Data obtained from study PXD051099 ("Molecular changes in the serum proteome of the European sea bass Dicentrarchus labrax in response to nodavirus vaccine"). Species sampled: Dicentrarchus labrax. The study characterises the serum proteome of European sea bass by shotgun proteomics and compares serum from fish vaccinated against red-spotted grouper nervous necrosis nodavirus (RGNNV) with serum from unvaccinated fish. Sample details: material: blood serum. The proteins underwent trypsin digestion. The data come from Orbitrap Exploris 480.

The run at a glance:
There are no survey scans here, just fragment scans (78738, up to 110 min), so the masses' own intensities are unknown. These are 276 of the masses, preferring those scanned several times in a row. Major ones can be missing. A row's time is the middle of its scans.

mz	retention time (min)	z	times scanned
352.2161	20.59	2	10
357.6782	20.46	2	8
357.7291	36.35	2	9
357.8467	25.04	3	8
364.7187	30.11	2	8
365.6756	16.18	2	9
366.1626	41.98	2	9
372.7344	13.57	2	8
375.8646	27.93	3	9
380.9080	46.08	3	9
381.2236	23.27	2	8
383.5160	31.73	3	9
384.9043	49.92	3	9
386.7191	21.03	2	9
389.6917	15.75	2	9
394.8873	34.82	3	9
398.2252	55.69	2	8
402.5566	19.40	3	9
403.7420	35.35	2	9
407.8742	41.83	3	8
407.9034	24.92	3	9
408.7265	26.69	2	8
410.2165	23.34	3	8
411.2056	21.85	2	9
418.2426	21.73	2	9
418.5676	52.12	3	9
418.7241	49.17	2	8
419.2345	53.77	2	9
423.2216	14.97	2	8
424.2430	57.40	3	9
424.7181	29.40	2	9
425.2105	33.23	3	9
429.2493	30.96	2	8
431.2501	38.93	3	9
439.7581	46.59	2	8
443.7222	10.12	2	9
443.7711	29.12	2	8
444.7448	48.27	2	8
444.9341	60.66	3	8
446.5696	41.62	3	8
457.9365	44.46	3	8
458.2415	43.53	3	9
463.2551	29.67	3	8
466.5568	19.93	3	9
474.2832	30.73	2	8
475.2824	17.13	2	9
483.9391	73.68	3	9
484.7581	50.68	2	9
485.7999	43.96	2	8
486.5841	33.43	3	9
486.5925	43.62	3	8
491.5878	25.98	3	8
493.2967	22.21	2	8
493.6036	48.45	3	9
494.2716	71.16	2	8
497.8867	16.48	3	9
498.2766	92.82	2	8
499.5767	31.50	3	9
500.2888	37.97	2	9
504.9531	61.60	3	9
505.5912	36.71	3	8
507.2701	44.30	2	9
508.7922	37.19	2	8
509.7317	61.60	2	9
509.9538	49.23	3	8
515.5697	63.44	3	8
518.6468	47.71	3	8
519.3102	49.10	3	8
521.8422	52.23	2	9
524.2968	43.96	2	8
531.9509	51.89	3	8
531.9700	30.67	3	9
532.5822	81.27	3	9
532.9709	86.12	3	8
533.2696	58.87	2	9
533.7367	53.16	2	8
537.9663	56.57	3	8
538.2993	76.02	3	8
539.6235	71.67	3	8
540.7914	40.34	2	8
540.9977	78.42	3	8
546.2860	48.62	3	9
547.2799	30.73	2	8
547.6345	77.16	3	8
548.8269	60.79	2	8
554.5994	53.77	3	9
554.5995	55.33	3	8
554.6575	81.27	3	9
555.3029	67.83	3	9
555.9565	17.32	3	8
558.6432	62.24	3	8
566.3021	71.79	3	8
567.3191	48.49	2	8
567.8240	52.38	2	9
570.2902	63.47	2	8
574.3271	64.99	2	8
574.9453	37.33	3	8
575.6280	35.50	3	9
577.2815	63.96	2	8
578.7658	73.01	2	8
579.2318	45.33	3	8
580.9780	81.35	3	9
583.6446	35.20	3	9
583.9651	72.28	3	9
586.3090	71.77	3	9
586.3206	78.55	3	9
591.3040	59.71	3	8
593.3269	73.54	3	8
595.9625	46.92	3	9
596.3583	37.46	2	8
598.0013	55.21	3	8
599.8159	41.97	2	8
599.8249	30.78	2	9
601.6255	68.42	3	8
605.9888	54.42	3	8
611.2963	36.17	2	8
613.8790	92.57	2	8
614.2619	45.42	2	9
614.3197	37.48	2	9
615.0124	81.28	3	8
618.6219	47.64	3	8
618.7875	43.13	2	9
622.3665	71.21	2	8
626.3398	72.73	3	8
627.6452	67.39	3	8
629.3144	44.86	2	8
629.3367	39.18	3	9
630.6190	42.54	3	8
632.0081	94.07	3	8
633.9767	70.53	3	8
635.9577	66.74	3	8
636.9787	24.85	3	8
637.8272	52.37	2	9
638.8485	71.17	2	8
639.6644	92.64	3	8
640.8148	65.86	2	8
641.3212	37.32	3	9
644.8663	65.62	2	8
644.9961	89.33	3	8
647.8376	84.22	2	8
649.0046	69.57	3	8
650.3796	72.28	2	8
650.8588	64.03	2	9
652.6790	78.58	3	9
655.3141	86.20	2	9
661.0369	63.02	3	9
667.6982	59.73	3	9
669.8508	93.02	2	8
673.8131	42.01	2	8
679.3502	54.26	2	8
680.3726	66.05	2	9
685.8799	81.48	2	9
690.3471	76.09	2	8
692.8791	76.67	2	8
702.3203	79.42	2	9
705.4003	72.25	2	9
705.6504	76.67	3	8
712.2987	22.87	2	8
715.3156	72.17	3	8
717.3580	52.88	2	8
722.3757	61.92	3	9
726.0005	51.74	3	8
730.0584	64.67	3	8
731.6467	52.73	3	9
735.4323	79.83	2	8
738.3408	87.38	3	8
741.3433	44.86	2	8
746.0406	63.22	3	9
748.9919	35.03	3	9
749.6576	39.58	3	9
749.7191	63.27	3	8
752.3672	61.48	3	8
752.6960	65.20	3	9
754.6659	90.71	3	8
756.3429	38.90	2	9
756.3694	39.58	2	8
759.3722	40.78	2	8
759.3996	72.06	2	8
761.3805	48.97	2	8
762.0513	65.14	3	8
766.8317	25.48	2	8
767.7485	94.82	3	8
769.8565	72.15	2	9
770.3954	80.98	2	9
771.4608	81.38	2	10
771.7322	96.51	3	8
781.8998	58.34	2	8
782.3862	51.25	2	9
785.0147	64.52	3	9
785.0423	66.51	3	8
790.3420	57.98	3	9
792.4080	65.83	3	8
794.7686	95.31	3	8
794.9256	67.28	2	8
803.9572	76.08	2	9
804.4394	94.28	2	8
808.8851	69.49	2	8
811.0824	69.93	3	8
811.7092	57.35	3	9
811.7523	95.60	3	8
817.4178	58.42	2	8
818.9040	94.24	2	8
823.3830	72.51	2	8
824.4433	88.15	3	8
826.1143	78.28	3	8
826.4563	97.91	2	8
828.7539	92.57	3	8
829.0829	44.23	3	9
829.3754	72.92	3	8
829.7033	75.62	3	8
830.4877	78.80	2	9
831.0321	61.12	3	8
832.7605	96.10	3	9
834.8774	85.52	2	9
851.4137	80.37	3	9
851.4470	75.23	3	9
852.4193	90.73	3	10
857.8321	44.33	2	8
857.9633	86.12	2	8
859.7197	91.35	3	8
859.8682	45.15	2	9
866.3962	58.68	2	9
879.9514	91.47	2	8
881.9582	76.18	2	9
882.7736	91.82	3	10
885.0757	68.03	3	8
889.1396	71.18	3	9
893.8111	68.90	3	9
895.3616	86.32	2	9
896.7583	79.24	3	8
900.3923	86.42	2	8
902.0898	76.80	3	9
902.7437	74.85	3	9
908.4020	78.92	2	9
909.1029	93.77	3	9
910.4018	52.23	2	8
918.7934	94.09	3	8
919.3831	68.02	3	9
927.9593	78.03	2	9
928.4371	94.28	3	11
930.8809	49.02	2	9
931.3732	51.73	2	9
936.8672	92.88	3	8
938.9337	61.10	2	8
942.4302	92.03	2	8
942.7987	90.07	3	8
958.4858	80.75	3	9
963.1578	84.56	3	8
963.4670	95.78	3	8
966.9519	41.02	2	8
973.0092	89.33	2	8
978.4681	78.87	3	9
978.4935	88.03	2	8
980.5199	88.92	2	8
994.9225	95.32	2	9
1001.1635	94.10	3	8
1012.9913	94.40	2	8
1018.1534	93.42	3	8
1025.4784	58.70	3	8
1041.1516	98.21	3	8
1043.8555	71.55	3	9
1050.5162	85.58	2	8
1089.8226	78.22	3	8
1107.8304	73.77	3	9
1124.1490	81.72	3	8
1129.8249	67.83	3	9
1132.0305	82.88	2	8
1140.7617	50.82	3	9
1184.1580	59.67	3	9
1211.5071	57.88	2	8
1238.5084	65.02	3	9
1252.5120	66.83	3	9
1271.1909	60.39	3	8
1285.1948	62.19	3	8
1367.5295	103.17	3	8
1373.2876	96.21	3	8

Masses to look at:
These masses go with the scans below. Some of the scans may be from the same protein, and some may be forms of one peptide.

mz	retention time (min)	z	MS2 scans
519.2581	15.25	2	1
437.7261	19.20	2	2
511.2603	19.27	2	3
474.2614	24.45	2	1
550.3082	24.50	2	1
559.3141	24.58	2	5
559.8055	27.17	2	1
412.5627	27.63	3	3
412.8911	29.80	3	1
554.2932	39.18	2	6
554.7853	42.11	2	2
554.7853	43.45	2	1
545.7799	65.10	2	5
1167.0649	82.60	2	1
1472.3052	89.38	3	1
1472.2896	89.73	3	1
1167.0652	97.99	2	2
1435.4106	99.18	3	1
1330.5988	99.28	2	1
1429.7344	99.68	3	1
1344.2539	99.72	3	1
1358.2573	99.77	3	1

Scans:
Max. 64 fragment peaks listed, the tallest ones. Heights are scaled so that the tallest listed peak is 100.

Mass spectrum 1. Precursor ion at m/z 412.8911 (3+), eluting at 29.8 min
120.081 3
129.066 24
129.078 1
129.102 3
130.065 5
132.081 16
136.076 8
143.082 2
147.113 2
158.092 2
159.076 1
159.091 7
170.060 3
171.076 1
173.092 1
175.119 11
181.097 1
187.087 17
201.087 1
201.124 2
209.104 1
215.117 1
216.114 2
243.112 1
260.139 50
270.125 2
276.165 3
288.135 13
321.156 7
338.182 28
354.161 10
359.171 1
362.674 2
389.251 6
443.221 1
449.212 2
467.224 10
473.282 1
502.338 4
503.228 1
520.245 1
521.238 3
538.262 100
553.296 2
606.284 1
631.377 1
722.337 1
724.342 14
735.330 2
Match: KQ(+0.98)GQYEILTR (confidence 55%); or KQGQ(+0.98)YEILTR (confidence 30%)
Protein: Inter-alpha-trypsin inhibitor heavy chain H3 (A0A8P4KAF5)
Marked peaks (first sequence):
m/z 136.076: imm. Y
m/z 158.092: y1-NH3
m/z 175.119: y1
m/z 276.165: y2
m/z 389.251: y3
m/z 443.221: b4
m/z 502.338: y4
m/z 606.284: b5
m/z 631.377: y5
m/z 735.330: b6

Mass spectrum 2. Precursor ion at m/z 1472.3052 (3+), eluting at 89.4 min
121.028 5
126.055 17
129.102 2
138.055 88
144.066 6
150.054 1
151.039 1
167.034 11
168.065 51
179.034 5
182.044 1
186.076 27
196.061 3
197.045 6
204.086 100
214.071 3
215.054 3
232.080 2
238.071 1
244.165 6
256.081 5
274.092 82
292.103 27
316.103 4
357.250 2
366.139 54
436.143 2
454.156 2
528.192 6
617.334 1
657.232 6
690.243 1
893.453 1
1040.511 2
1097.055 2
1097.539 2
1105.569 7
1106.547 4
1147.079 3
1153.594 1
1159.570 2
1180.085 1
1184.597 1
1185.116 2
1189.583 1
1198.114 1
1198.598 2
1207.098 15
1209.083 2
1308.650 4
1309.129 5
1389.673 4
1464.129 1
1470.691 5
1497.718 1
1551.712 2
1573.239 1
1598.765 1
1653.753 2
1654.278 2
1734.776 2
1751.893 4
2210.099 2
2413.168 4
Match: ALNKAN(+2204.77)TSQEIFFEMELPK (confidence 90%)
Protein: Inter-alpha-trypsin inhibitor heavy chain H3 (A0A8P4KAF5)
Marked peaks:
m/z 129.102: y1-H2O
m/z 138.055: ox HexNAc fragment
m/z 144.066: ox HexNAc fragment
m/z 168.065: ox HexNAc-2H2O
m/z 186.076: ox HexNAc-H2O
m/z 204.086: ox HexNAc
m/z 244.165: y2
m/z 274.092: ox NeuAc-H2O
m/z 292.103: ox NeuAc
m/z 357.250: y3
m/z 366.139: ox HexHexNAc
m/z 528.192: ox Hex2HexNAc
m/z 617.334: y5
m/z 657.232: ox HexHexNAcNeuAc
m/z 893.453: y7
m/z 1040.511: y8
m/z 1105.569: Y0(2+)
m/z 1153.594: y9
m/z 1207.098: Y1(2+)
m/z 1308.650: Y2(2+)
m/z 1389.673: Y3(2+)
m/z 1470.691: Y4(2+)
m/z 1497.718: y12
m/z 1551.712: Y5(2+)
m/z 1598.765: y13
m/z 2210.099: Y0
m/z 2413.168: Y1

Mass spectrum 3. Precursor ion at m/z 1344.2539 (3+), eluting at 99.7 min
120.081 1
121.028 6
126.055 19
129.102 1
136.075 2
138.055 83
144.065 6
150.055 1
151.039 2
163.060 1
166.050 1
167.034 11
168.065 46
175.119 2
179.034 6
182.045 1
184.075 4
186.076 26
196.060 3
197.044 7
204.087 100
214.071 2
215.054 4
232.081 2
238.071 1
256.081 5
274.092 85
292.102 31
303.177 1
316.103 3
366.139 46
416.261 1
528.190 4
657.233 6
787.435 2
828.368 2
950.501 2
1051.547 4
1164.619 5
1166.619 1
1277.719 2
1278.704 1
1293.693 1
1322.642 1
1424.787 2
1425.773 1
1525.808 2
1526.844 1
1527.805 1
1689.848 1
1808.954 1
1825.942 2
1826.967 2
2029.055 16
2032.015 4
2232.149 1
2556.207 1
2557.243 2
Match: SN(+2204.77)VTFILTYEELLQR (confidence 90%)
Protein: Inter-alpha-trypsin inhibitor heavy chain H3 (A0A8P4KAF5)
Marked peaks:
m/z 120.081: imm. F
m/z 136.075: imm. Y
m/z 138.055: ox HexNAc fragment
m/z 144.065: ox HexNAc fragment
m/z 168.065: ox HexNAc-2H2O
m/z 175.119: y1
m/z 184.075: b2-H2O
m/z 186.076: ox HexNAc-H2O
m/z 204.087: ox HexNAc
m/z 274.092: ox NeuAc-H2O
m/z 292.102: ox NeuAc
m/z 303.177: y2
m/z 366.139: ox HexHexNAc
m/z 416.261: y3
m/z 528.190: ox Hex2HexNAc
m/z 657.233: ox HexHexNAcNeuAc
m/z 787.435: y6
m/z 950.501: y7
m/z 1051.547: y8
m/z 1164.619: y9
m/z 1277.719: y10
m/z 1424.787: y11
m/z 1525.808: y12
m/z 1825.942: Y0
m/z 2029.055: Y1
m/z 2232.149: Y2
m/z 2556.207: Y4

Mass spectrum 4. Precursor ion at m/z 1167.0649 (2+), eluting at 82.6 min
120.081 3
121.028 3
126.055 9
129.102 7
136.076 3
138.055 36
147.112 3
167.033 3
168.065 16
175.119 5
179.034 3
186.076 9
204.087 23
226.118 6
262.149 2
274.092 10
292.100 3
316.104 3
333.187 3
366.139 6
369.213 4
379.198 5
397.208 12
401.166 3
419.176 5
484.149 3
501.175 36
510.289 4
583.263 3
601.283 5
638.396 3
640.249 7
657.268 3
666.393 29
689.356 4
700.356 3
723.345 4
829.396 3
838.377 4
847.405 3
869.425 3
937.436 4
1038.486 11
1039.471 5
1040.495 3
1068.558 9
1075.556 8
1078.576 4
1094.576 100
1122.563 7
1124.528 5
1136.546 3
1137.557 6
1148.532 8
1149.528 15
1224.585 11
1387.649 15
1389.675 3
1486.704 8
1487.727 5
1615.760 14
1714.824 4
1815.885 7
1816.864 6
Match: STTEVTVEVYSVTVDC(+57.02)TVTSR (confidence 99%)
Protein: Inter-alpha-trypsin inhibitor heavy chain H3 (A0A8P4KAF5)
Marked peaks:
m/z 136.076: imm. Y
m/z 175.119: y1
m/z 262.149: y2
m/z 401.166: b4-H2O
m/z 419.176: b4
m/z 601.283: b6-H2O
m/z 700.356: b7-H2O
m/z 723.345: y6
m/z 829.396: b8-H2O
m/z 838.377: y7
m/z 847.405: b8
m/z 937.436: y8
m/z 1038.486: y9
m/z 1137.557: y10
m/z 1224.585: y11
m/z 1387.649: y12
m/z 1486.704: y13
m/z 1615.760: y14
m/z 1714.824: y15
m/z 1815.885: y16

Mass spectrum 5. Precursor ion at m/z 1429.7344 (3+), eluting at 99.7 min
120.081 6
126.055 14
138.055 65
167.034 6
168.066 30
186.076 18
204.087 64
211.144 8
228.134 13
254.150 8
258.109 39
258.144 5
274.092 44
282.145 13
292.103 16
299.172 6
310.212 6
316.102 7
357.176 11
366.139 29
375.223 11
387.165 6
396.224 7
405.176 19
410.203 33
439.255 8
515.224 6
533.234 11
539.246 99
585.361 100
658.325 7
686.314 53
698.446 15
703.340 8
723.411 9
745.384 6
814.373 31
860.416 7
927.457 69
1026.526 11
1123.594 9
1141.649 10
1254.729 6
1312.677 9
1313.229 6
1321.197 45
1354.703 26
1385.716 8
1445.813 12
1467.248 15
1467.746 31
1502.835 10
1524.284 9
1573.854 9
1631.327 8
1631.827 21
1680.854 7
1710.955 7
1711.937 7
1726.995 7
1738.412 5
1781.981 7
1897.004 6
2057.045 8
Match: (-17.03)-QAVQEFQIVTNIYEPQGISYVDAHATFLSNELLPLVEK (confidence 99%)
Protein: Inter-alpha-trypsin inhibitor heavy chain H3 (A0A8P4KAF5)
Marked peaks:
m/z 120.081: imm. F
m/z 211.144: int LP
m/z 228.134: int VQ
m/z 254.150: a3
m/z 258.109: int QE
m/z 258.144: y2-H2O
m/z 282.145: b3
m/z 299.172: int AVQ
m/z 310.212: int PLV
m/z 357.176: int VQE
m/z 375.223: y3
m/z 387.165: int QEF-H2O
m/z 396.224: int PQGI
m/z 405.176: int QEF
m/z 410.203: b4
m/z 439.255: int PLVE
m/z 533.234: int QEFQ
m/z 539.246: b5
m/z 585.361: y5
m/z 686.314: b6
m/z 698.446: y6
m/z 814.373: b7
m/z 927.457: b8
m/z 1026.526: b9
m/z 1123.594: y20(2+)
m/z 1141.649: y10
m/z 1254.729: y11
m/z 1312.677: y24-NH3(2+)
m/z 1321.197: y24(2+)
m/z 1354.703: b12
m/z 1385.716: y25(2+)
m/z 1467.248: y26(2+)
m/z 1467.746: y26(2+) 13C
m/z 1502.835: y13
m/z 1631.327: y29(2+)
m/z 1631.827: y29(2+) 13C
m/z 1710.955: y15
m/z 1781.981: y16
m/z 1897.004: y17

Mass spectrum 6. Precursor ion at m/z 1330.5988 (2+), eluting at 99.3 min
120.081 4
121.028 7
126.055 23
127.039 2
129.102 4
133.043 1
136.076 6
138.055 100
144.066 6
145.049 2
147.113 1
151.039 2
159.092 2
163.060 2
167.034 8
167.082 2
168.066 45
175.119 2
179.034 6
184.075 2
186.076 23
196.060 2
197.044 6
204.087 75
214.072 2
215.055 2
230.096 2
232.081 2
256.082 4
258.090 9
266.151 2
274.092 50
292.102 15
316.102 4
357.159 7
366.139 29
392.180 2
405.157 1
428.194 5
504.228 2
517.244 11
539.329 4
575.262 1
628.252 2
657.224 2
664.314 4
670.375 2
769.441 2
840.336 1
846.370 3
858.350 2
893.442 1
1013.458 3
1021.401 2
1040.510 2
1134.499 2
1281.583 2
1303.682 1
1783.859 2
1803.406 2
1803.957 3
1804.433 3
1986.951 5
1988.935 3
Match: ANTSQEIFFEMELPK plus an N-glycan near 876 Da; its composition is open (confidence 90%)
Protein: Inter-alpha-trypsin inhibitor heavy chain H3 (A0A8P4KAF5)
Marked peaks:
m/z 120.081: imm. F
m/z 129.102: y1-H2O
m/z 138.055: ox HexNAc fragment
m/z 144.066: ox HexNAc fragment
m/z 147.113: y1
m/z 168.066: ox HexNAc-2H2O
m/z 186.076: ox HexNAc-H2O
m/z 204.087: ox HexNAc
m/z 366.139: ox HexHexNAc
m/z 893.442: y7
m/z 1040.510: y8
m/z 1783.859: Y0
m/z 1986.951: Y1

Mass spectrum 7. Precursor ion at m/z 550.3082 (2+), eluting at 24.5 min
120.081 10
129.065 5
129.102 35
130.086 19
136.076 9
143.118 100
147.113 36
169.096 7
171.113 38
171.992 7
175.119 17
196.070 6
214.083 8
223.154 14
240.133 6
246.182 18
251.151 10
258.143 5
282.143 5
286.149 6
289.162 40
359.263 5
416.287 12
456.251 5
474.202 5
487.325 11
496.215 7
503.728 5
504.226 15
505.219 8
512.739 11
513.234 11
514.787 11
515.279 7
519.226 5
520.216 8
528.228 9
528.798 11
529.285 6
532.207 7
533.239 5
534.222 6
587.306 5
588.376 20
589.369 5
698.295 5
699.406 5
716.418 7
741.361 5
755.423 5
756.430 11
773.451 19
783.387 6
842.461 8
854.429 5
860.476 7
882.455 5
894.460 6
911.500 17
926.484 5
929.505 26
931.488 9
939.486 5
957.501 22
Match: AVSS(-18.01)GQTAGLVK (confidence 65%); or AVS(-18.01)SGQTAGLVK (confidence 25%)
Protein: Inter-alpha-trypsin inhibitor heavy chain H3 (A0A8P4KAF5)
Marked peaks (first sequence):
m/z 129.065: int AG
m/z 129.102: y1-H2O
m/z 130.086: y1-NH3
m/z 143.118: a2
m/z 147.113: y1
m/z 171.113: b2
m/z 196.070: int SS(-18.01)G-H2O
m/z 214.083: int SS(-18.01)G
m/z 240.133: b3-H2O
m/z 246.182: y2
m/z 258.143: b3
m/z 359.263: y3
m/z 416.287: y4
m/z 456.251: y10-H2O(2+)
m/z 487.325: y5
m/z 514.787: y11(2+)
m/z 588.376: y6
m/z 699.406: y7-NH3
m/z 716.418: y7
m/z 741.361: b9
m/z 756.430: y8-NH3
m/z 773.451: y8
m/z 842.461: y9
m/z 854.429: b10
m/z 911.500: y10-H2O
m/z 929.505: y10

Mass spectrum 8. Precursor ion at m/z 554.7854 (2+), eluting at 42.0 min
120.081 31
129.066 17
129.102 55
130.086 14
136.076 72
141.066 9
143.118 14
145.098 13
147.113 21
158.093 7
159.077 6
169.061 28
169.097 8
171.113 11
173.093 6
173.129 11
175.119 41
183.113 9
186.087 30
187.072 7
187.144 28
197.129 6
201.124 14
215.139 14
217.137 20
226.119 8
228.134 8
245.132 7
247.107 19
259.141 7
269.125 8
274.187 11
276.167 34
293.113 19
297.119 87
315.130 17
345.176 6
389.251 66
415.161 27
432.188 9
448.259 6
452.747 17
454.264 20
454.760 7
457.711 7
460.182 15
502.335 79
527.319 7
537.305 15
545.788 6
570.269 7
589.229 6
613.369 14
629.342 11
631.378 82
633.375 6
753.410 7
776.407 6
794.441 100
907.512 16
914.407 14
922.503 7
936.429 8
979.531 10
Match: Q(+0.98)GQYEILTR (confidence 99%)
Protein: Inter-alpha-trypsin inhibitor heavy chain H3 (A0A8P4KAF5)
Marked peaks:
m/z 136.076: imm. Y
m/z 158.093: y1-NH3
m/z 159.077: a2
m/z 169.061: b2-H2O
m/z 175.119: y1
m/z 186.087: int GQ
m/z 187.072: b2
m/z 187.144: int LT-CO
m/z 197.129: int LT-H2O
m/z 215.139: int LT
m/z 259.141: y2-NH3
m/z 276.167: y2
m/z 293.113: int YE
m/z 297.119: b3-H2O
m/z 315.130: b3
m/z 389.251: y3
m/z 452.747: y7-H2O(2+)
m/z 460.182: b4-H2O
m/z 502.335: y4
m/z 589.229: b5-H2O
m/z 613.369: y5-H2O
m/z 631.378: y5
m/z 794.441: y6
m/z 922.503: y7
m/z 979.531: y8

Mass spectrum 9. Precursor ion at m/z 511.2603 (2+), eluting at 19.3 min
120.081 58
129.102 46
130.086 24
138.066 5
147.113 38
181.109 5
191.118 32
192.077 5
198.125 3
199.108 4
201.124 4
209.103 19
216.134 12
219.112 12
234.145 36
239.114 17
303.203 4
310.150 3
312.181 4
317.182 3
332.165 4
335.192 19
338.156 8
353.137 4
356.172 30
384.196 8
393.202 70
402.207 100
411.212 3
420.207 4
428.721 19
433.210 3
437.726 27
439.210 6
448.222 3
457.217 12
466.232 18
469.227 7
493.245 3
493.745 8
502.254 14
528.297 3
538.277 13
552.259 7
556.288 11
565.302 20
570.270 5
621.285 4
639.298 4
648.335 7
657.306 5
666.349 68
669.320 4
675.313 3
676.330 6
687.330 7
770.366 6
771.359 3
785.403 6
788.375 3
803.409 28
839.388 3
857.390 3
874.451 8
Match: FAHTVMTSK (confidence 99%)
Protein: Inter-alpha-trypsin inhibitor heavy chain H3 (A0A8P4KAF5)
Marked peaks:
m/z 120.081: imm. F
m/z 129.102: y1-H2O
m/z 130.086: y1-NH3
m/z 147.113: y1
m/z 181.109: int AH-CO
m/z 191.118: a2
m/z 201.124: int TV
m/z 209.103: int AH
m/z 216.134: y2-H2O
m/z 219.112: b2
m/z 234.145: y2
m/z 239.114: int HT
m/z 310.150: int AHT
m/z 317.182: y3-H2O
m/z 332.165: int TVM
m/z 335.192: y3
m/z 356.172: b3
m/z 393.202: y7-H2O(2+)
m/z 402.207: y7(2+)
m/z 428.721: y8-H2O(2+)
m/z 433.210: int TVMT
m/z 437.726: y8(2+)
m/z 439.210: b4-H2O
m/z 448.222: y4-H2O
m/z 457.217: b4
m/z 466.232: y4
m/z 502.254: precursor-H2O(2+)
m/z 528.297: a5
m/z 538.277: b5-H2O
m/z 556.288: b5
m/z 565.302: y5
m/z 648.335: y6-H2O
m/z 666.349: y6
m/z 669.320: b6-H2O
m/z 687.330: b6
m/z 770.366: b7-H2O
m/z 785.403: y7-H2O
m/z 788.375: b7
m/z 803.409: y7
m/z 857.390: b8-H2O
m/z 874.451: y8

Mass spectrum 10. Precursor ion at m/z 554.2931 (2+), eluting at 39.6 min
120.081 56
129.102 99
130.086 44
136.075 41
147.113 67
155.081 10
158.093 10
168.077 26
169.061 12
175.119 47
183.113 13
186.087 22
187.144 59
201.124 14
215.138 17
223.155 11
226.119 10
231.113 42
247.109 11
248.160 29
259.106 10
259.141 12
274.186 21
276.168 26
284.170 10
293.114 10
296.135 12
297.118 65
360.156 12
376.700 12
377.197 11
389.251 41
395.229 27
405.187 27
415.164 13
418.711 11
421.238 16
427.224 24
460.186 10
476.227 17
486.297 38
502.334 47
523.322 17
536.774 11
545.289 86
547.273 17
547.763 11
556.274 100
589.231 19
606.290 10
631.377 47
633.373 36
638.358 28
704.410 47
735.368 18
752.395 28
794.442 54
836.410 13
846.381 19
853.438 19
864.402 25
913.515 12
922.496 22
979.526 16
Compared with scan 8, the neutral mass is about 0.98 Da lighter. The peaks in common include that scan's y1, y2, y3, y4, y5, y6, y7 and y8. Moved by the same mass: that scan's b2 to 186.087.
Match: QGQYEILTR (confidence 99%)
Protein: Inter-alpha-trypsin inhibitor heavy chain H3 (A0A8P4KAF5)
Marked peaks:
m/z 136.075: imm. Y
m/z 158.093: a2
m/z 168.077: b2-H2O
m/z 169.061: b2-NH3
m/z 175.119: y1
m/z 186.087: b2
m/z 259.141: y2-NH3
m/z 276.168: y2
m/z 296.135: b3-H2O
m/z 297.118: b3-NH3
m/z 389.251: y3
m/z 460.186: b4-NH3
m/z 502.334: y4
m/z 545.289: precursor-H2O(2+)
m/z 589.231: b5-NH3
m/z 631.377: y5
m/z 794.442: y6
m/z 922.496: y7
m/z 979.526: y8

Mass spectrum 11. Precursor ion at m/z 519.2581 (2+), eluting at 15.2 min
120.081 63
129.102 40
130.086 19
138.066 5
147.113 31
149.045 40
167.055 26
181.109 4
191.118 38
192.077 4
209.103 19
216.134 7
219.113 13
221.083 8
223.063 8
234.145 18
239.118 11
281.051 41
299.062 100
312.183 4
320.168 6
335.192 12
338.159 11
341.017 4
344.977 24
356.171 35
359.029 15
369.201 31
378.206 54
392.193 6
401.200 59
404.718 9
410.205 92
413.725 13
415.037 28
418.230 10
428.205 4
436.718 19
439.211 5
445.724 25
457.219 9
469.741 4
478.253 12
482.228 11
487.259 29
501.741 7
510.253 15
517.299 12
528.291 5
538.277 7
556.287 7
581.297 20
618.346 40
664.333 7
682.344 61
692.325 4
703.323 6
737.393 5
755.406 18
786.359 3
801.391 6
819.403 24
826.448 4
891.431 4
Relative to scan 9, the neutral mass is about 16.00 Da heavier. The peaks in common include that scan's b2, b3, b4, b5, y1, y2 and y3. Shifted by that mass: that scan's b6 to 703.323, y4 to 482.228, y5 to 581.297, y6 to 682.344, y7 to 819.403.
Match: FAHTVM(+15.99)TSK (confidence 99%)
Protein: Inter-alpha-trypsin inhibitor heavy chain H3 (A0A8P4KAF5)
Marked peaks:
m/z 120.081: imm. F
m/z 129.102: y1-H2O
m/z 130.086: y1-NH3
m/z 147.113: y1
m/z 181.109: int AH-CO
m/z 191.118: a2
m/z 209.103: int AH
m/z 216.134: y2-H2O
m/z 219.113: b2
m/z 234.145: y2
m/z 335.192: y3
m/z 338.159: b3-H2O
m/z 356.171: b3
m/z 378.206: y7-CH4SO(2+)
m/z 401.200: y7-H2O(2+)
m/z 410.205: y7(2+)
m/z 413.725: y8-CH4SO(2+)
m/z 418.230: y4-CH4SO
m/z 436.718: y8-H2O(2+)
m/z 439.211: b4-H2O
m/z 445.724: y8(2+)
m/z 457.219: b4
m/z 482.228: y4
m/z 487.259: precursor-CH4SO(2+)
m/z 510.253: precursor-H2O(2+)
m/z 517.299: y5-CH4SO
m/z 528.291: a5
m/z 538.277: b5-H2O
m/z 556.287: b5
m/z 581.297: y5
m/z 618.346: y6-CH4SO
m/z 664.333: y6-H2O
m/z 682.344: y6
m/z 703.323: b6
m/z 755.406: y7-CH4SO
m/z 786.359: b7-H2O
m/z 801.391: y7-H2O
m/z 819.403: y7

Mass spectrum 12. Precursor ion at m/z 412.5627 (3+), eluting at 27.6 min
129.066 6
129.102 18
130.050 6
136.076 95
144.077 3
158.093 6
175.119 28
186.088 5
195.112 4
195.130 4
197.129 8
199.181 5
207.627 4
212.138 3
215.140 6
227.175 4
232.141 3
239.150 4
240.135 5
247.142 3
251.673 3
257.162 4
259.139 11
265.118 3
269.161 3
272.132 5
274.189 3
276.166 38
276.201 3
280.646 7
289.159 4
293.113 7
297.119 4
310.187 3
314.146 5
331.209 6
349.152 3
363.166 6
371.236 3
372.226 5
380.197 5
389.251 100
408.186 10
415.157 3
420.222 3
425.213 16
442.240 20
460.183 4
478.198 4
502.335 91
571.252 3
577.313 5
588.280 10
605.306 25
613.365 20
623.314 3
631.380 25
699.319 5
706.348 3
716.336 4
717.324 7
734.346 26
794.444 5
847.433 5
Relative to scan 10, this peptide measures about 128.09 Da heavier. The peaks in common include that scan's y1, y2, y3, y4, y5 and y6.
Match: KQGQYEILTR (confidence 99%)
Protein: Inter-alpha-trypsin inhibitor heavy chain H3 (A0A8P4KAF5)
Marked peaks:
m/z 136.076: imm. Y
m/z 158.093: y1-NH3
m/z 175.119: y1
m/z 186.088: int QG
m/z 195.130: y3(2+)
m/z 197.129: int LT-H2O
m/z 199.181: int IL-CO
m/z 215.140: int LT
m/z 227.175: int IL
m/z 239.150: b2-H2O
m/z 240.135: b2-NH3
m/z 251.673: y4(2+)
m/z 257.162: b2
m/z 259.139: y2-NH3
m/z 265.118: int YE-CO
m/z 276.166: y2
m/z 293.113: int YE
m/z 314.146: int QGQ
m/z 349.152: int GQY
m/z 371.236: y3-H2O
m/z 372.226: y3-NH3
m/z 389.251: y3
m/z 425.213: b4-NH3
m/z 442.240: b4
m/z 478.198: int GQYE
m/z 502.335: y4
m/z 577.313: a5
m/z 588.280: b5-NH3
m/z 605.306: b5
m/z 613.365: y5-H2O
m/z 631.380: y5
m/z 716.336: b6-H2O
m/z 717.324: b6-NH3
m/z 734.346: b6
m/z 794.444: y6
m/z 847.433: b7

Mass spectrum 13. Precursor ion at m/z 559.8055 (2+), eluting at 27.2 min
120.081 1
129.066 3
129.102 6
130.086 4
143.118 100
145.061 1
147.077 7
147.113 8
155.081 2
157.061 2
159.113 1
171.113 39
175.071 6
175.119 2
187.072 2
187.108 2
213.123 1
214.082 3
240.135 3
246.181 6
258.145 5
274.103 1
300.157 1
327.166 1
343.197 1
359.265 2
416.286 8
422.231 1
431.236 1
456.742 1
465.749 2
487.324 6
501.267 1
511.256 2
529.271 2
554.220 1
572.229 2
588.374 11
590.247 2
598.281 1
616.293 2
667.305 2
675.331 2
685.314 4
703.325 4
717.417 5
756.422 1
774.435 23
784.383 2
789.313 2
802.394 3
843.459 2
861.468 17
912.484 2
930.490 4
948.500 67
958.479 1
Match: AVSSGQ(+0.98)TAGLVK (confidence 99%)
Protein: Inter-alpha-trypsin inhibitor heavy chain H3 (A0A8P4KAF5)
Marked peaks:
m/z 129.066: int AG
m/z 129.102: y1-H2O
m/z 130.086: y1-NH3
m/z 143.118: a2
m/z 145.061: int SG
m/z 147.077: int SS-CO
m/z 147.113: y1
m/z 157.061: int SS-H2O
m/z 159.113: int VS-CO
m/z 171.113: b2
m/z 175.071: int SS
m/z 187.072: int GQ(+0.98)
m/z 187.108: int VS
m/z 240.135: b3-H2O
m/z 246.181: y2
m/z 258.145: b3
m/z 274.103: int SGQ(+0.98)
m/z 327.166: b4-H2O
m/z 343.197: int TAGL
m/z 359.265: y3
m/z 416.286: y4
m/z 422.231: y9-H2O(2+)
m/z 431.236: y9(2+)
m/z 465.749: y10-H2O(2+)
m/z 487.324: y5
m/z 588.374: y6
m/z 675.331: a8
m/z 685.314: b8-H2O
m/z 703.325: b8
m/z 717.417: y7
m/z 756.422: y8-H2O
m/z 774.435: y8
m/z 843.459: y9-H2O
m/z 861.468: y9
m/z 930.490: y10-H2O
m/z 948.500: y10

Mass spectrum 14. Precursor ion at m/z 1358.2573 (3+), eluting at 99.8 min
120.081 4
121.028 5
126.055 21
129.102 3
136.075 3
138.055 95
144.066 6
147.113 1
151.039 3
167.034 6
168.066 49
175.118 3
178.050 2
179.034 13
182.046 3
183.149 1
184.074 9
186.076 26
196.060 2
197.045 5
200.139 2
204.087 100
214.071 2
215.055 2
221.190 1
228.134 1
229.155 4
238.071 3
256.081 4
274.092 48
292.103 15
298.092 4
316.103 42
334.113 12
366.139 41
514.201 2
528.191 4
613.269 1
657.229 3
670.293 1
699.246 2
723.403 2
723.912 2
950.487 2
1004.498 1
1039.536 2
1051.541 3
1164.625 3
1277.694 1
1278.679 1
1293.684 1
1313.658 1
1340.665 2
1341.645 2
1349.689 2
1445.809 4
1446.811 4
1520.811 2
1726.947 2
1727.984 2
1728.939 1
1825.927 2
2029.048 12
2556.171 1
Match: no reliable match

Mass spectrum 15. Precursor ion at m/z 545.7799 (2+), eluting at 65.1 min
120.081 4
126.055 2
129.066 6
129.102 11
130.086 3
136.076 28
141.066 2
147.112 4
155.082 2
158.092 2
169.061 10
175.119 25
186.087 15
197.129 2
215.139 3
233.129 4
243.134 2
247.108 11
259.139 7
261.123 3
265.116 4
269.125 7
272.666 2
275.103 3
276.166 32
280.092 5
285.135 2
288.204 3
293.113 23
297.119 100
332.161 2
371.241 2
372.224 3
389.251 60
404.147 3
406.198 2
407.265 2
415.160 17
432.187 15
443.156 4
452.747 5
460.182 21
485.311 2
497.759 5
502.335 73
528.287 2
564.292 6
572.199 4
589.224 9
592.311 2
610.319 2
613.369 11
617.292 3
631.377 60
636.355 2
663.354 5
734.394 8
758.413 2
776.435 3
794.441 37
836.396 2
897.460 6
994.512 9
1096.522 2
Against scan 10, the neutral mass is about 17.03 Da lighter. Recurring here: that scan's y1, y2, y3, y4, y5 and y6. Moved by the same mass: scan 10's b2 to 169.061.
Match: (-17.03)-QGQYEILTR (confidence 99%)
Protein: Inter-alpha-trypsin inhibitor heavy chain H3 (A0A8P4KAF5)
Marked peaks:
m/z 136.076: imm. Y
m/z 141.066: a2
m/z 158.092: y1-NH3
m/z 169.061: b2
m/z 175.119: y1
m/z 186.087: int GQ
m/z 197.129: int LT-H2O
m/z 215.139: int LT
m/z 243.134: int EI
m/z 259.139: y2-NH3
m/z 265.116: int YE-CO
m/z 269.125: a3
m/z 275.103: int YE-H2O
m/z 276.166: y2
m/z 280.092: b3-NH3
m/z 293.113: int YE
m/z 297.119: b3
m/z 371.241: y3-H2O
m/z 372.224: y3-NH3
m/z 389.251: y3
m/z 406.198: int YEI
m/z 432.187: a4
m/z 443.156: b4-NH3
m/z 452.747: y7-H2O(2+)
m/z 460.182: b4
m/z 485.311: y4-NH3
m/z 502.335: y4
m/z 572.199: b5-NH3
m/z 589.224: b5
m/z 613.369: y5-H2O
m/z 631.377: y5
m/z 776.435: y6-H2O
m/z 794.441: y6

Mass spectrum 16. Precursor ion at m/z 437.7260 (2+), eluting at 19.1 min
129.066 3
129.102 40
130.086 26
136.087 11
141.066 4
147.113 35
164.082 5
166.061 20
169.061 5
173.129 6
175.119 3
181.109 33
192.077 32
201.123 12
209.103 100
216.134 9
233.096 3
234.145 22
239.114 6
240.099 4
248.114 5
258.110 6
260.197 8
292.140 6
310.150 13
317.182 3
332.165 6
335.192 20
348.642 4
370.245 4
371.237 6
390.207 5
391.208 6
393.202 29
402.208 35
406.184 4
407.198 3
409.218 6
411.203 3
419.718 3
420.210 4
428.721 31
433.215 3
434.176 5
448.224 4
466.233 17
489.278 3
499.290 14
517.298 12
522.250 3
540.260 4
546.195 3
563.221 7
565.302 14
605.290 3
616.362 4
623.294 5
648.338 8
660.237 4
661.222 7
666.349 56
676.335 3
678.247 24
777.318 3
Compared with scan 9, the neutral mass is about 147.07 Da lighter. Recurring here: that scan's y1, y2, y3, y4, y5, y6 and y7(2+). Shifted by that mass: that scan's b3 to 209.103 (b2 here), b4 to 310.150 (b3 here), b5 to 409.218 (b4 here), b6 to 540.260 (b5 here).
Match: AHTVMTSK (confidence 99%)
Protein: Inter-alpha-trypsin inhibitor heavy chain H3 (A0A8P4KAF5)
Marked peaks:
m/z 129.102: y1-H2O
m/z 130.086: y1-NH3
m/z 147.113: y1
m/z 173.129: int TV-CO
m/z 181.109: a2
m/z 201.123: int TV
m/z 209.103: b2
m/z 216.134: y2-H2O
m/z 233.096: int MT
m/z 234.145: y2
m/z 239.114: int HT
m/z 292.140: b3-H2O
m/z 310.150: b3
m/z 317.182: y3-H2O
m/z 332.165: int TVM
m/z 335.192: y3
m/z 391.208: b4-H2O
m/z 393.202: y7-H2O(2+)
m/z 402.208: y7(2+)
m/z 409.218: b4
m/z 428.721: precursor-H2O(2+)
m/z 433.215: int TVMT
m/z 448.224: y4-H2O
m/z 466.233: y4
m/z 522.250: b5-H2O
m/z 540.260: b5
m/z 565.302: y5
m/z 623.294: b6-H2O
m/z 648.338: y6-H2O
m/z 666.349: y6

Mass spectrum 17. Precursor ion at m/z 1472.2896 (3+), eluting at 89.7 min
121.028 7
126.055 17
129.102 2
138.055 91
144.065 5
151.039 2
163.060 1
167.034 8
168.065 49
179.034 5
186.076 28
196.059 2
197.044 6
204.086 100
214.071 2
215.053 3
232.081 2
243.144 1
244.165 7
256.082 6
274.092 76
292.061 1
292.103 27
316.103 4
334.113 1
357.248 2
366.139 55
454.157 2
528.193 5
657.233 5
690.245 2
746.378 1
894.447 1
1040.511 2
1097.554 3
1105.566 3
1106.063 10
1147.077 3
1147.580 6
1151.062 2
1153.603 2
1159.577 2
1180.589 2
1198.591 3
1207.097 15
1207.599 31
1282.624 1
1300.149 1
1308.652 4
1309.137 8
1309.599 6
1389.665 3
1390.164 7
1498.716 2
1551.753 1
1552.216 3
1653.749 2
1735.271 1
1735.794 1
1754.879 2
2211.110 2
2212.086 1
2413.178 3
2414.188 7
Match: ALNKANTSQEIFFEMELPK carrying about 2205 Da of N-glycan of unsettled composition (confidence 90%)
Protein: Inter-alpha-trypsin inhibitor heavy chain H3 (A0A8P4KAF5)
Marked peaks:
m/z 129.102: y1-H2O
m/z 138.055: ox HexNAc fragment
m/z 144.065: ox HexNAc fragment
m/z 168.065: ox HexNAc-2H2O
m/z 186.076: ox HexNAc-H2O
m/z 204.086: ox HexNAc
m/z 243.144: int NK
m/z 244.165: y2
m/z 274.092: ox NeuAc-H2O
m/z 292.103: ox NeuAc
m/z 357.248: y3
m/z 366.139: ox HexHexNAc
m/z 528.193: ox Hex2HexNAc
m/z 657.233: ox HexHexNAcNeuAc
m/z 746.378: y6
m/z 1040.511: y8
m/z 1105.566: Y0(2+)
m/z 1153.603: y9
m/z 1207.097: Y1(2+)
m/z 1207.599: Y1(2+) 13C
m/z 1282.624: y10
m/z 1308.652: Y2(2+)
m/z 1389.665: Y3(2+)
m/z 1390.164: Y3(2+) 13C
m/z 2413.178: Y1
m/z 2414.188: Y1 13C

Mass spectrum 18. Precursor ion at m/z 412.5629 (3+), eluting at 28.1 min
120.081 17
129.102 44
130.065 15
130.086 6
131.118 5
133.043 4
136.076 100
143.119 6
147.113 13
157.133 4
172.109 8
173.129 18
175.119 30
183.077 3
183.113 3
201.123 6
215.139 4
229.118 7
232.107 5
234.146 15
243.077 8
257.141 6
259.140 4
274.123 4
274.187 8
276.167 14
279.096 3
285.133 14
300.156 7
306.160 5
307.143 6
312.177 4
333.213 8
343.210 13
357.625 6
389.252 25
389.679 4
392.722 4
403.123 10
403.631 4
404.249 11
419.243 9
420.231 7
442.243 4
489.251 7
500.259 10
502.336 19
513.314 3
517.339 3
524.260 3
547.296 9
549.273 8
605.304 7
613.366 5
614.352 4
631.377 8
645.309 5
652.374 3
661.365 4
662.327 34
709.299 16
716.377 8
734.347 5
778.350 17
The same precursor as scan 12 and at about the same time. Recurring here: scan 12's b4, b5, b6, y1, y2, y3, y4 and y5.
Match: KQGQYEILTR (confidence 99%)
Protein: Inter-alpha-trypsin inhibitor heavy chain H3 (A0A8P4KAF5)
Marked peaks:
m/z 120.081: b2-H2O(2+)
m/z 136.076: imm. Y
m/z 175.119: y1
m/z 259.140: y2-NH3
m/z 276.167: y2
m/z 389.252: y3
m/z 442.243: b4
m/z 502.336: y4
m/z 605.304: b5
m/z 613.366: y5-H2O
m/z 614.352: y5-NH3
m/z 631.377: y5
m/z 734.347: b6

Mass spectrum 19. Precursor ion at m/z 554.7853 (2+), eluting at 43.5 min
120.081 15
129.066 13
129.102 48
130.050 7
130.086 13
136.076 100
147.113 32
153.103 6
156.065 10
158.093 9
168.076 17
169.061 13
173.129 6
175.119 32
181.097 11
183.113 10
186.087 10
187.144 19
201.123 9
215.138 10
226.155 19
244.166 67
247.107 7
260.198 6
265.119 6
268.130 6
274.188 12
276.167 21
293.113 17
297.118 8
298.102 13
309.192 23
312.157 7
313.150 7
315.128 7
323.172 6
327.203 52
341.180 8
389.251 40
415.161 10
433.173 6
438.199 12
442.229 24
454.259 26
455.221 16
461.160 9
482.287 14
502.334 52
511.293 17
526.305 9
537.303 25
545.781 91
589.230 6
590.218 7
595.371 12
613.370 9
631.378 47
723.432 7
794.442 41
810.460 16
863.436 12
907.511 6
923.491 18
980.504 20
The same precursor as scan 8. A modification may sit on another residue here, which would move the fragments between the two sites. Recurring here: that scan's b3, y1, y2, y3, y4, y5 and y6.
Match: QGQ(+0.98)YEILTR (confidence 99%)
Protein: Inter-alpha-trypsin inhibitor heavy chain H3 (A0A8P4KAF5)
Marked peaks:
m/z 136.076: imm. Y
m/z 158.093: a2
m/z 168.076: b2-H2O
m/z 169.061: b2-NH3
m/z 175.119: y1
m/z 186.087: b2
m/z 187.144: int LT-CO
m/z 215.138: int LT
m/z 265.119: int Q(+0.98)Y-CO
m/z 276.167: y2
m/z 293.113: int Q(+0.98)Y
m/z 297.118: b3-H2O
m/z 298.102: b3-NH3
m/z 315.128: b3
m/z 389.251: y3
m/z 502.334: y4
m/z 545.781: precursor-H2O(2+)
m/z 589.230: b5-H2O
m/z 613.370: y5-H2O
m/z 631.378: y5
m/z 794.442: y6
m/z 923.491: y7
m/z 980.504: y8

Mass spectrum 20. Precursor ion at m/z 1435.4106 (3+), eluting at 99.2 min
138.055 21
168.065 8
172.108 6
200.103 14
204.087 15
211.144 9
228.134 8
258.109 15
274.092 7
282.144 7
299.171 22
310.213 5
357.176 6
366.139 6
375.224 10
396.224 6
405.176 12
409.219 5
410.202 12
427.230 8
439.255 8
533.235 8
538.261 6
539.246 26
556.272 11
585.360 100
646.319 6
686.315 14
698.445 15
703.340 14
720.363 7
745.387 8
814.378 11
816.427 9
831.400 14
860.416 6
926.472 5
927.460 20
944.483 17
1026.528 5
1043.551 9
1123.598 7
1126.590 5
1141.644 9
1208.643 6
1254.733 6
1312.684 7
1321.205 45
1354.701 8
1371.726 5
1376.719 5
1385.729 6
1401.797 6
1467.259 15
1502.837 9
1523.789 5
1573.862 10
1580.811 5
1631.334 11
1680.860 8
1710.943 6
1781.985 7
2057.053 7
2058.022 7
Against scan 5, the neutral mass is about 17.03 Da heavier. The peaks in common include scan 5's y13, y15, y16, y20(2+), y24(2+), y25(2+), y26(2+) and y29(2+). Moved by the same mass: scan 5's b3 to 299.171, b4 to 427.230, b5 to 556.272, b6 to 703.340, b7 to 831.400.
Match: QAVQEFQIVTNIYEPQGISYVDAHATFLSNELLPLVEK (confidence 99%)
Protein: Inter-alpha-trypsin inhibitor heavy chain H3 (A0A8P4KAF5)
Marked peaks:
m/z 172.108: a2
m/z 200.103: b2
m/z 211.144: int LP
m/z 228.134: int VQ
m/z 258.109: int QE
m/z 282.144: b3-NH3
m/z 299.171: b3
m/z 310.213: int PLV
m/z 357.176: int VQE
m/z 375.224: y3
m/z 396.224: int PQGI
m/z 405.176: int QEF
m/z 409.219: b4-H2O
m/z 410.202: b4-NH3
m/z 427.230: b4
m/z 439.255: int PLVE
m/z 533.235: int QEFQ
m/z 538.261: b5-H2O
m/z 539.246: b5-NH3
m/z 556.272: b5
m/z 585.360: y5
m/z 646.319: int PQGISY
m/z 686.315: b6-NH3
m/z 698.445: y6
m/z 703.340: b6
m/z 814.378: b7-NH3
m/z 831.400: b7
m/z 926.472: b8-H2O
m/z 927.460: b8-NH3
m/z 944.483: b8
m/z 1026.528: b9-NH3
m/z 1043.551: b9
m/z 1123.598: y20(2+)
m/z 1126.590: b10-H2O
m/z 1141.644: y10
m/z 1208.643: y22(2+)
m/z 1254.733: y11
m/z 1312.684: y24-NH3(2+)
m/z 1321.205: y24(2+)
m/z 1354.701: b12-NH3
m/z 1371.726: b12
m/z 1376.719: y25-H2O(2+)
m/z 1385.729: y25(2+)
m/z 1401.797: y12
m/z 1467.259: y26(2+)
m/z 1502.837: y13
m/z 1523.789: y27(2+)
m/z 1580.811: y28(2+)
m/z 1631.334: y29(2+)
m/z 1680.860: y30(2+)
m/z 1710.943: y15
m/z 1781.985: y16

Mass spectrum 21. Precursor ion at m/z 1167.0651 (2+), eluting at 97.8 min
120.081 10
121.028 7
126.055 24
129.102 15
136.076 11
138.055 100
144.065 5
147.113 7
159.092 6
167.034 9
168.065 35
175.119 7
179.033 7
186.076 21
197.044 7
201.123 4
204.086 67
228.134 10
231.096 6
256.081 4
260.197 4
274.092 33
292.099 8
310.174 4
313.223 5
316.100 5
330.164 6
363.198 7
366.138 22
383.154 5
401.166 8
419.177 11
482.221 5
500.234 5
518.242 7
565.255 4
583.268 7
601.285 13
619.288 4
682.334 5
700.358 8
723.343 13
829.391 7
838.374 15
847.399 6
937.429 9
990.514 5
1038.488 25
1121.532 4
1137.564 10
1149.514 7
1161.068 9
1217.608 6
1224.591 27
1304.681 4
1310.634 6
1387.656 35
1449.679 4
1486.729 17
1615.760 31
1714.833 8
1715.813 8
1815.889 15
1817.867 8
The same precursor as scan 4, but 15 min later. Shared peaks include scan 4's y9, y10, y11, y12, y13, y14, y15 and y16.
Match: STTEVTVEVYSVTVDC(+57.02)TVTSR (confidence 99%)
Protein: Inter-alpha-trypsin inhibitor heavy chain H3 (A0A8P4KAF5)
Marked peaks:
m/z 136.076: imm. Y
m/z 175.119: y1
m/z 330.164: int TEV
m/z 363.198: y3
m/z 401.166: b4-H2O
m/z 419.177: b4
m/z 500.234: b5-H2O
m/z 518.242: b5
m/z 601.285: b6-H2O
m/z 619.288: b6
m/z 700.358: b7-H2O
m/z 723.343: y6
m/z 829.391: b8-H2O
m/z 838.374: y7
m/z 847.399: b8
m/z 937.429: y8
m/z 1038.488: y9
m/z 1137.564: y10
m/z 1224.591: y11
m/z 1387.656: y12
m/z 1486.729: y13
m/z 1615.760: y14
m/z 1714.833: y15
m/z 1815.889: y16

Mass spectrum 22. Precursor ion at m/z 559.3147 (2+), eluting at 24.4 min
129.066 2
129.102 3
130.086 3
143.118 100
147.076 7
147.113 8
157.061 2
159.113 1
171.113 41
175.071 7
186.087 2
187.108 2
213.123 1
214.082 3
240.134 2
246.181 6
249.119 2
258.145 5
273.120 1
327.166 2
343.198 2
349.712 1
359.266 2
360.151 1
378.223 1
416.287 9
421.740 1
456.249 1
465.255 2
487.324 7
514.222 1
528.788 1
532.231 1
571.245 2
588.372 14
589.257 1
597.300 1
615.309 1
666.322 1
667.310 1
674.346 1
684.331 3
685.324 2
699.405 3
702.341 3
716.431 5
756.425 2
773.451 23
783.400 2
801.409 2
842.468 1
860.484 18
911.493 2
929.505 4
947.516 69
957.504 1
Compared with scan 13, this peptide measures about 0.98 Da lighter. Shared peaks include scan 13's b2, b3, y1, y2, y3, y4, y5 and y6. Shifted by that mass: that scan's b8 to 702.341, y7 to 716.431, y8 to 773.451, y9 to 860.484, y10 to 947.516.
Match: AVSSGQTAGLVK (confidence 99%)
Protein: Inter-alpha-trypsin inhibitor heavy chain H3 (A0A8P4KAF5)
Marked peaks:
m/z 129.066: int AG
m/z 129.102: y1-H2O
m/z 130.086: y1-NH3
m/z 143.118: a2
m/z 147.076: int SS-CO
m/z 147.113: y1
m/z 157.061: int SS-H2O
m/z 159.113: int VS-CO
m/z 171.113: b2
m/z 175.071: int SS
m/z 186.087: int GQ
m/z 187.108: int VS
m/z 240.134: b3-H2O
m/z 246.181: y2
m/z 258.145: b3
m/z 273.120: int SGQ
m/z 327.166: b4-H2O
m/z 343.198: int TAGL
m/z 349.712: y7-H2O(2+)
m/z 359.266: y3
m/z 360.151: int SSGQ
m/z 378.223: y8-H2O(2+)
m/z 416.287: y4
m/z 421.740: y9-H2O(2+)
m/z 465.255: y10-H2O(2+)
m/z 487.324: y5
m/z 588.372: y6
m/z 674.346: a8
m/z 684.331: b8-H2O
m/z 699.405: y7-NH3
m/z 702.341: b8
m/z 716.431: y7
m/z 756.425: y8-NH3
m/z 773.451: y8
m/z 842.468: y9-H2O
m/z 860.484: y9
m/z 929.505: y10-H2O
m/z 947.516: y10

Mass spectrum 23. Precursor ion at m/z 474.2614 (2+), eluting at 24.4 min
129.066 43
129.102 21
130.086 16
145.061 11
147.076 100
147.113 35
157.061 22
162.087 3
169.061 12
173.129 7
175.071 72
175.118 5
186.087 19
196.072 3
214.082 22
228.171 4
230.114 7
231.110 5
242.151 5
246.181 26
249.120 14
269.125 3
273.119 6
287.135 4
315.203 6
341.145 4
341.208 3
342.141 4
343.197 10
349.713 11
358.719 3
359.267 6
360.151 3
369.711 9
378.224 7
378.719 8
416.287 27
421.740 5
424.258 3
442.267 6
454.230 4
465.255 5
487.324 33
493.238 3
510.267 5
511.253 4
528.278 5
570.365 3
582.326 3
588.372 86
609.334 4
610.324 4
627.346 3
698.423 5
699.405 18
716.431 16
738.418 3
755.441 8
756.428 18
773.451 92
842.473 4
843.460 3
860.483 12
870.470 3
Against scan 22, this peptide measures about 170.11 Da lighter. The peaks in common include scan 22's y2, y3, y4, y5, y6, y7, y8 and y9.
Match: SSGQTAGLVK (confidence 99%)
Protein: Inter-alpha-trypsin inhibitor heavy chain H3 (A0A8P4KAF5)
Marked peaks:
m/z 129.066: int AG
m/z 129.102: y1-H2O
m/z 130.086: y1-NH3
m/z 145.061: int SG
m/z 147.076: a2
m/z 147.113: y1
m/z 157.061: b2-H2O
m/z 175.071: b2
m/z 186.087: int GQ
m/z 214.082: b3-H2O
m/z 228.171: y2-H2O
m/z 230.114: int QT
m/z 242.151: int AGL
m/z 246.181: y2
m/z 269.125: int GQT-H2O
m/z 273.119: int SGQ
m/z 287.135: int GQT
m/z 342.141: b4-H2O
m/z 343.197: int TAGL
m/z 349.713: y7-H2O(2+)
m/z 358.719: y7(2+)
m/z 359.267: y3
m/z 360.151: b4
m/z 378.224: y8-H2O(2+)
m/z 378.719: y8-NH3(2+)
m/z 416.287: y4
m/z 421.740: y9-H2O(2+)
m/z 465.255: precursor-H2O(2+)
m/z 487.324: y5
m/z 570.365: y6-H2O
m/z 588.372: y6
m/z 698.423: y7-H2O
m/z 699.405: y7-NH3
m/z 716.431: y7
m/z 755.441: y8-H2O
m/z 756.428: y8-NH3
m/z 773.451: y8
m/z 842.473: y9-H2O
m/z 843.460: y9-NH3
m/z 860.483: y9

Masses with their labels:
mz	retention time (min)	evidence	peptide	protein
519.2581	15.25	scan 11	FAHTVM(+15.99)TSK	Inter-alpha-trypsin inhibitor heavy chain H3 (A0A8P4KAF5)
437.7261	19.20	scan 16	AHTVMTSK	Inter-alpha-trypsin inhibitor heavy chain H3 (A0A8P4KAF5)
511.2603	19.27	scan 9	FAHTVMTSK	Inter-alpha-trypsin inhibitor heavy chain H3 (A0A8P4KAF5)
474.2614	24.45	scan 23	SSGQTAGLVK	Inter-alpha-trypsin inhibitor heavy chain H3 (A0A8P4KAF5)
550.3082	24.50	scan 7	AVSS(-18.01)GQTAGLVK (site uncertain)	Inter-alpha-trypsin inhibitor heavy chain H3 (A0A8P4KAF5)
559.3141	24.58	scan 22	AVSSGQTAGLVK	Inter-alpha-trypsin inhibitor heavy chain H3 (A0A8P4KAF5)
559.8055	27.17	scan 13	AVSSGQ(+0.98)TAGLVK	Inter-alpha-trypsin inhibitor heavy chain H3 (A0A8P4KAF5)
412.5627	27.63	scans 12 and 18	KQGQYEILTR	Inter-alpha-trypsin inhibitor heavy chain H3 (A0A8P4KAF5)
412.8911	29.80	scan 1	KQ(+0.98)GQYEILTR (site uncertain)	Inter-alpha-trypsin inhibitor heavy chain H3 (A0A8P4KAF5)
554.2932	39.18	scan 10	QGQYEILTR	Inter-alpha-trypsin inhibitor heavy chain H3 (A0A8P4KAF5)
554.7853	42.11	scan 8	Q(+0.98)GQYEILTR	Inter-alpha-trypsin inhibitor heavy chain H3 (A0A8P4KAF5)
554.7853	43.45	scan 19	QGQ(+0.98)YEILTR	Inter-alpha-trypsin inhibitor heavy chain H3 (A0A8P4KAF5)
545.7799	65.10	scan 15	(-17.03)-QGQYEILTR	Inter-alpha-trypsin inhibitor heavy chain H3 (A0A8P4KAF5)
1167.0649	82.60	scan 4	STTEVTVEVYSVTVDC(+57.02)TVTSR	Inter-alpha-trypsin inhibitor heavy chain H3 (A0A8P4KAF5)
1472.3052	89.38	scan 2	ALNKAN(+2204.77)TSQEIFFEMELPK	Inter-alpha-trypsin inhibitor heavy chain H3 (A0A8P4KAF5)
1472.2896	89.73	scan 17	ALNKANTSQEIFFEMELPK, glycosylated (about 2205 Da of glycan, composition uncertain)	Inter-alpha-trypsin inhibitor heavy chain H3 (A0A8P4KAF5)
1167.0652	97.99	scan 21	STTEVTVEVYSVTVDC(+57.02)TVTSR	Inter-alpha-trypsin inhibitor heavy chain H3 (A0A8P4KAF5)
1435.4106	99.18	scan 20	QAVQEFQIVTNIYEPQGISYVDAHATFLSNELLPLVEK	Inter-alpha-trypsin inhibitor heavy chain H3 (A0A8P4KAF5)
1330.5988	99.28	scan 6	ANTSQEIFFEMELPK carrying about 876 Da of N-glycan of unsettled composition	Inter-alpha-trypsin inhibitor heavy chain H3 (A0A8P4KAF5)
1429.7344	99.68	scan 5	(-17.03)-QAVQEFQIVTNIYEPQGISYVDAHATFLSNELLPLVEK	Inter-alpha-trypsin inhibitor heavy chain H3 (A0A8P4KAF5)
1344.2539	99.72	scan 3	SN(+2204.77)VTFILTYEELLQR	Inter-alpha-trypsin inhibitor heavy chain H3 (A0A8P4KAF5)
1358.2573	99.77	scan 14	unlabelled	-

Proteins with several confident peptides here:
- Scans 1, 2, 3, 4, 5, 6, 7, 8, 9, 10, 11, 12, 13, 15, 16, 17, 18, 19, 20, 21, 22 and 23: 11 peptides of Inter-alpha-trypsin inhibitor heavy chain H3 (A0A8P4KAF5). These scans cover residues 51-99, 132-143, 162-186 and 191-228 of its 890 residues.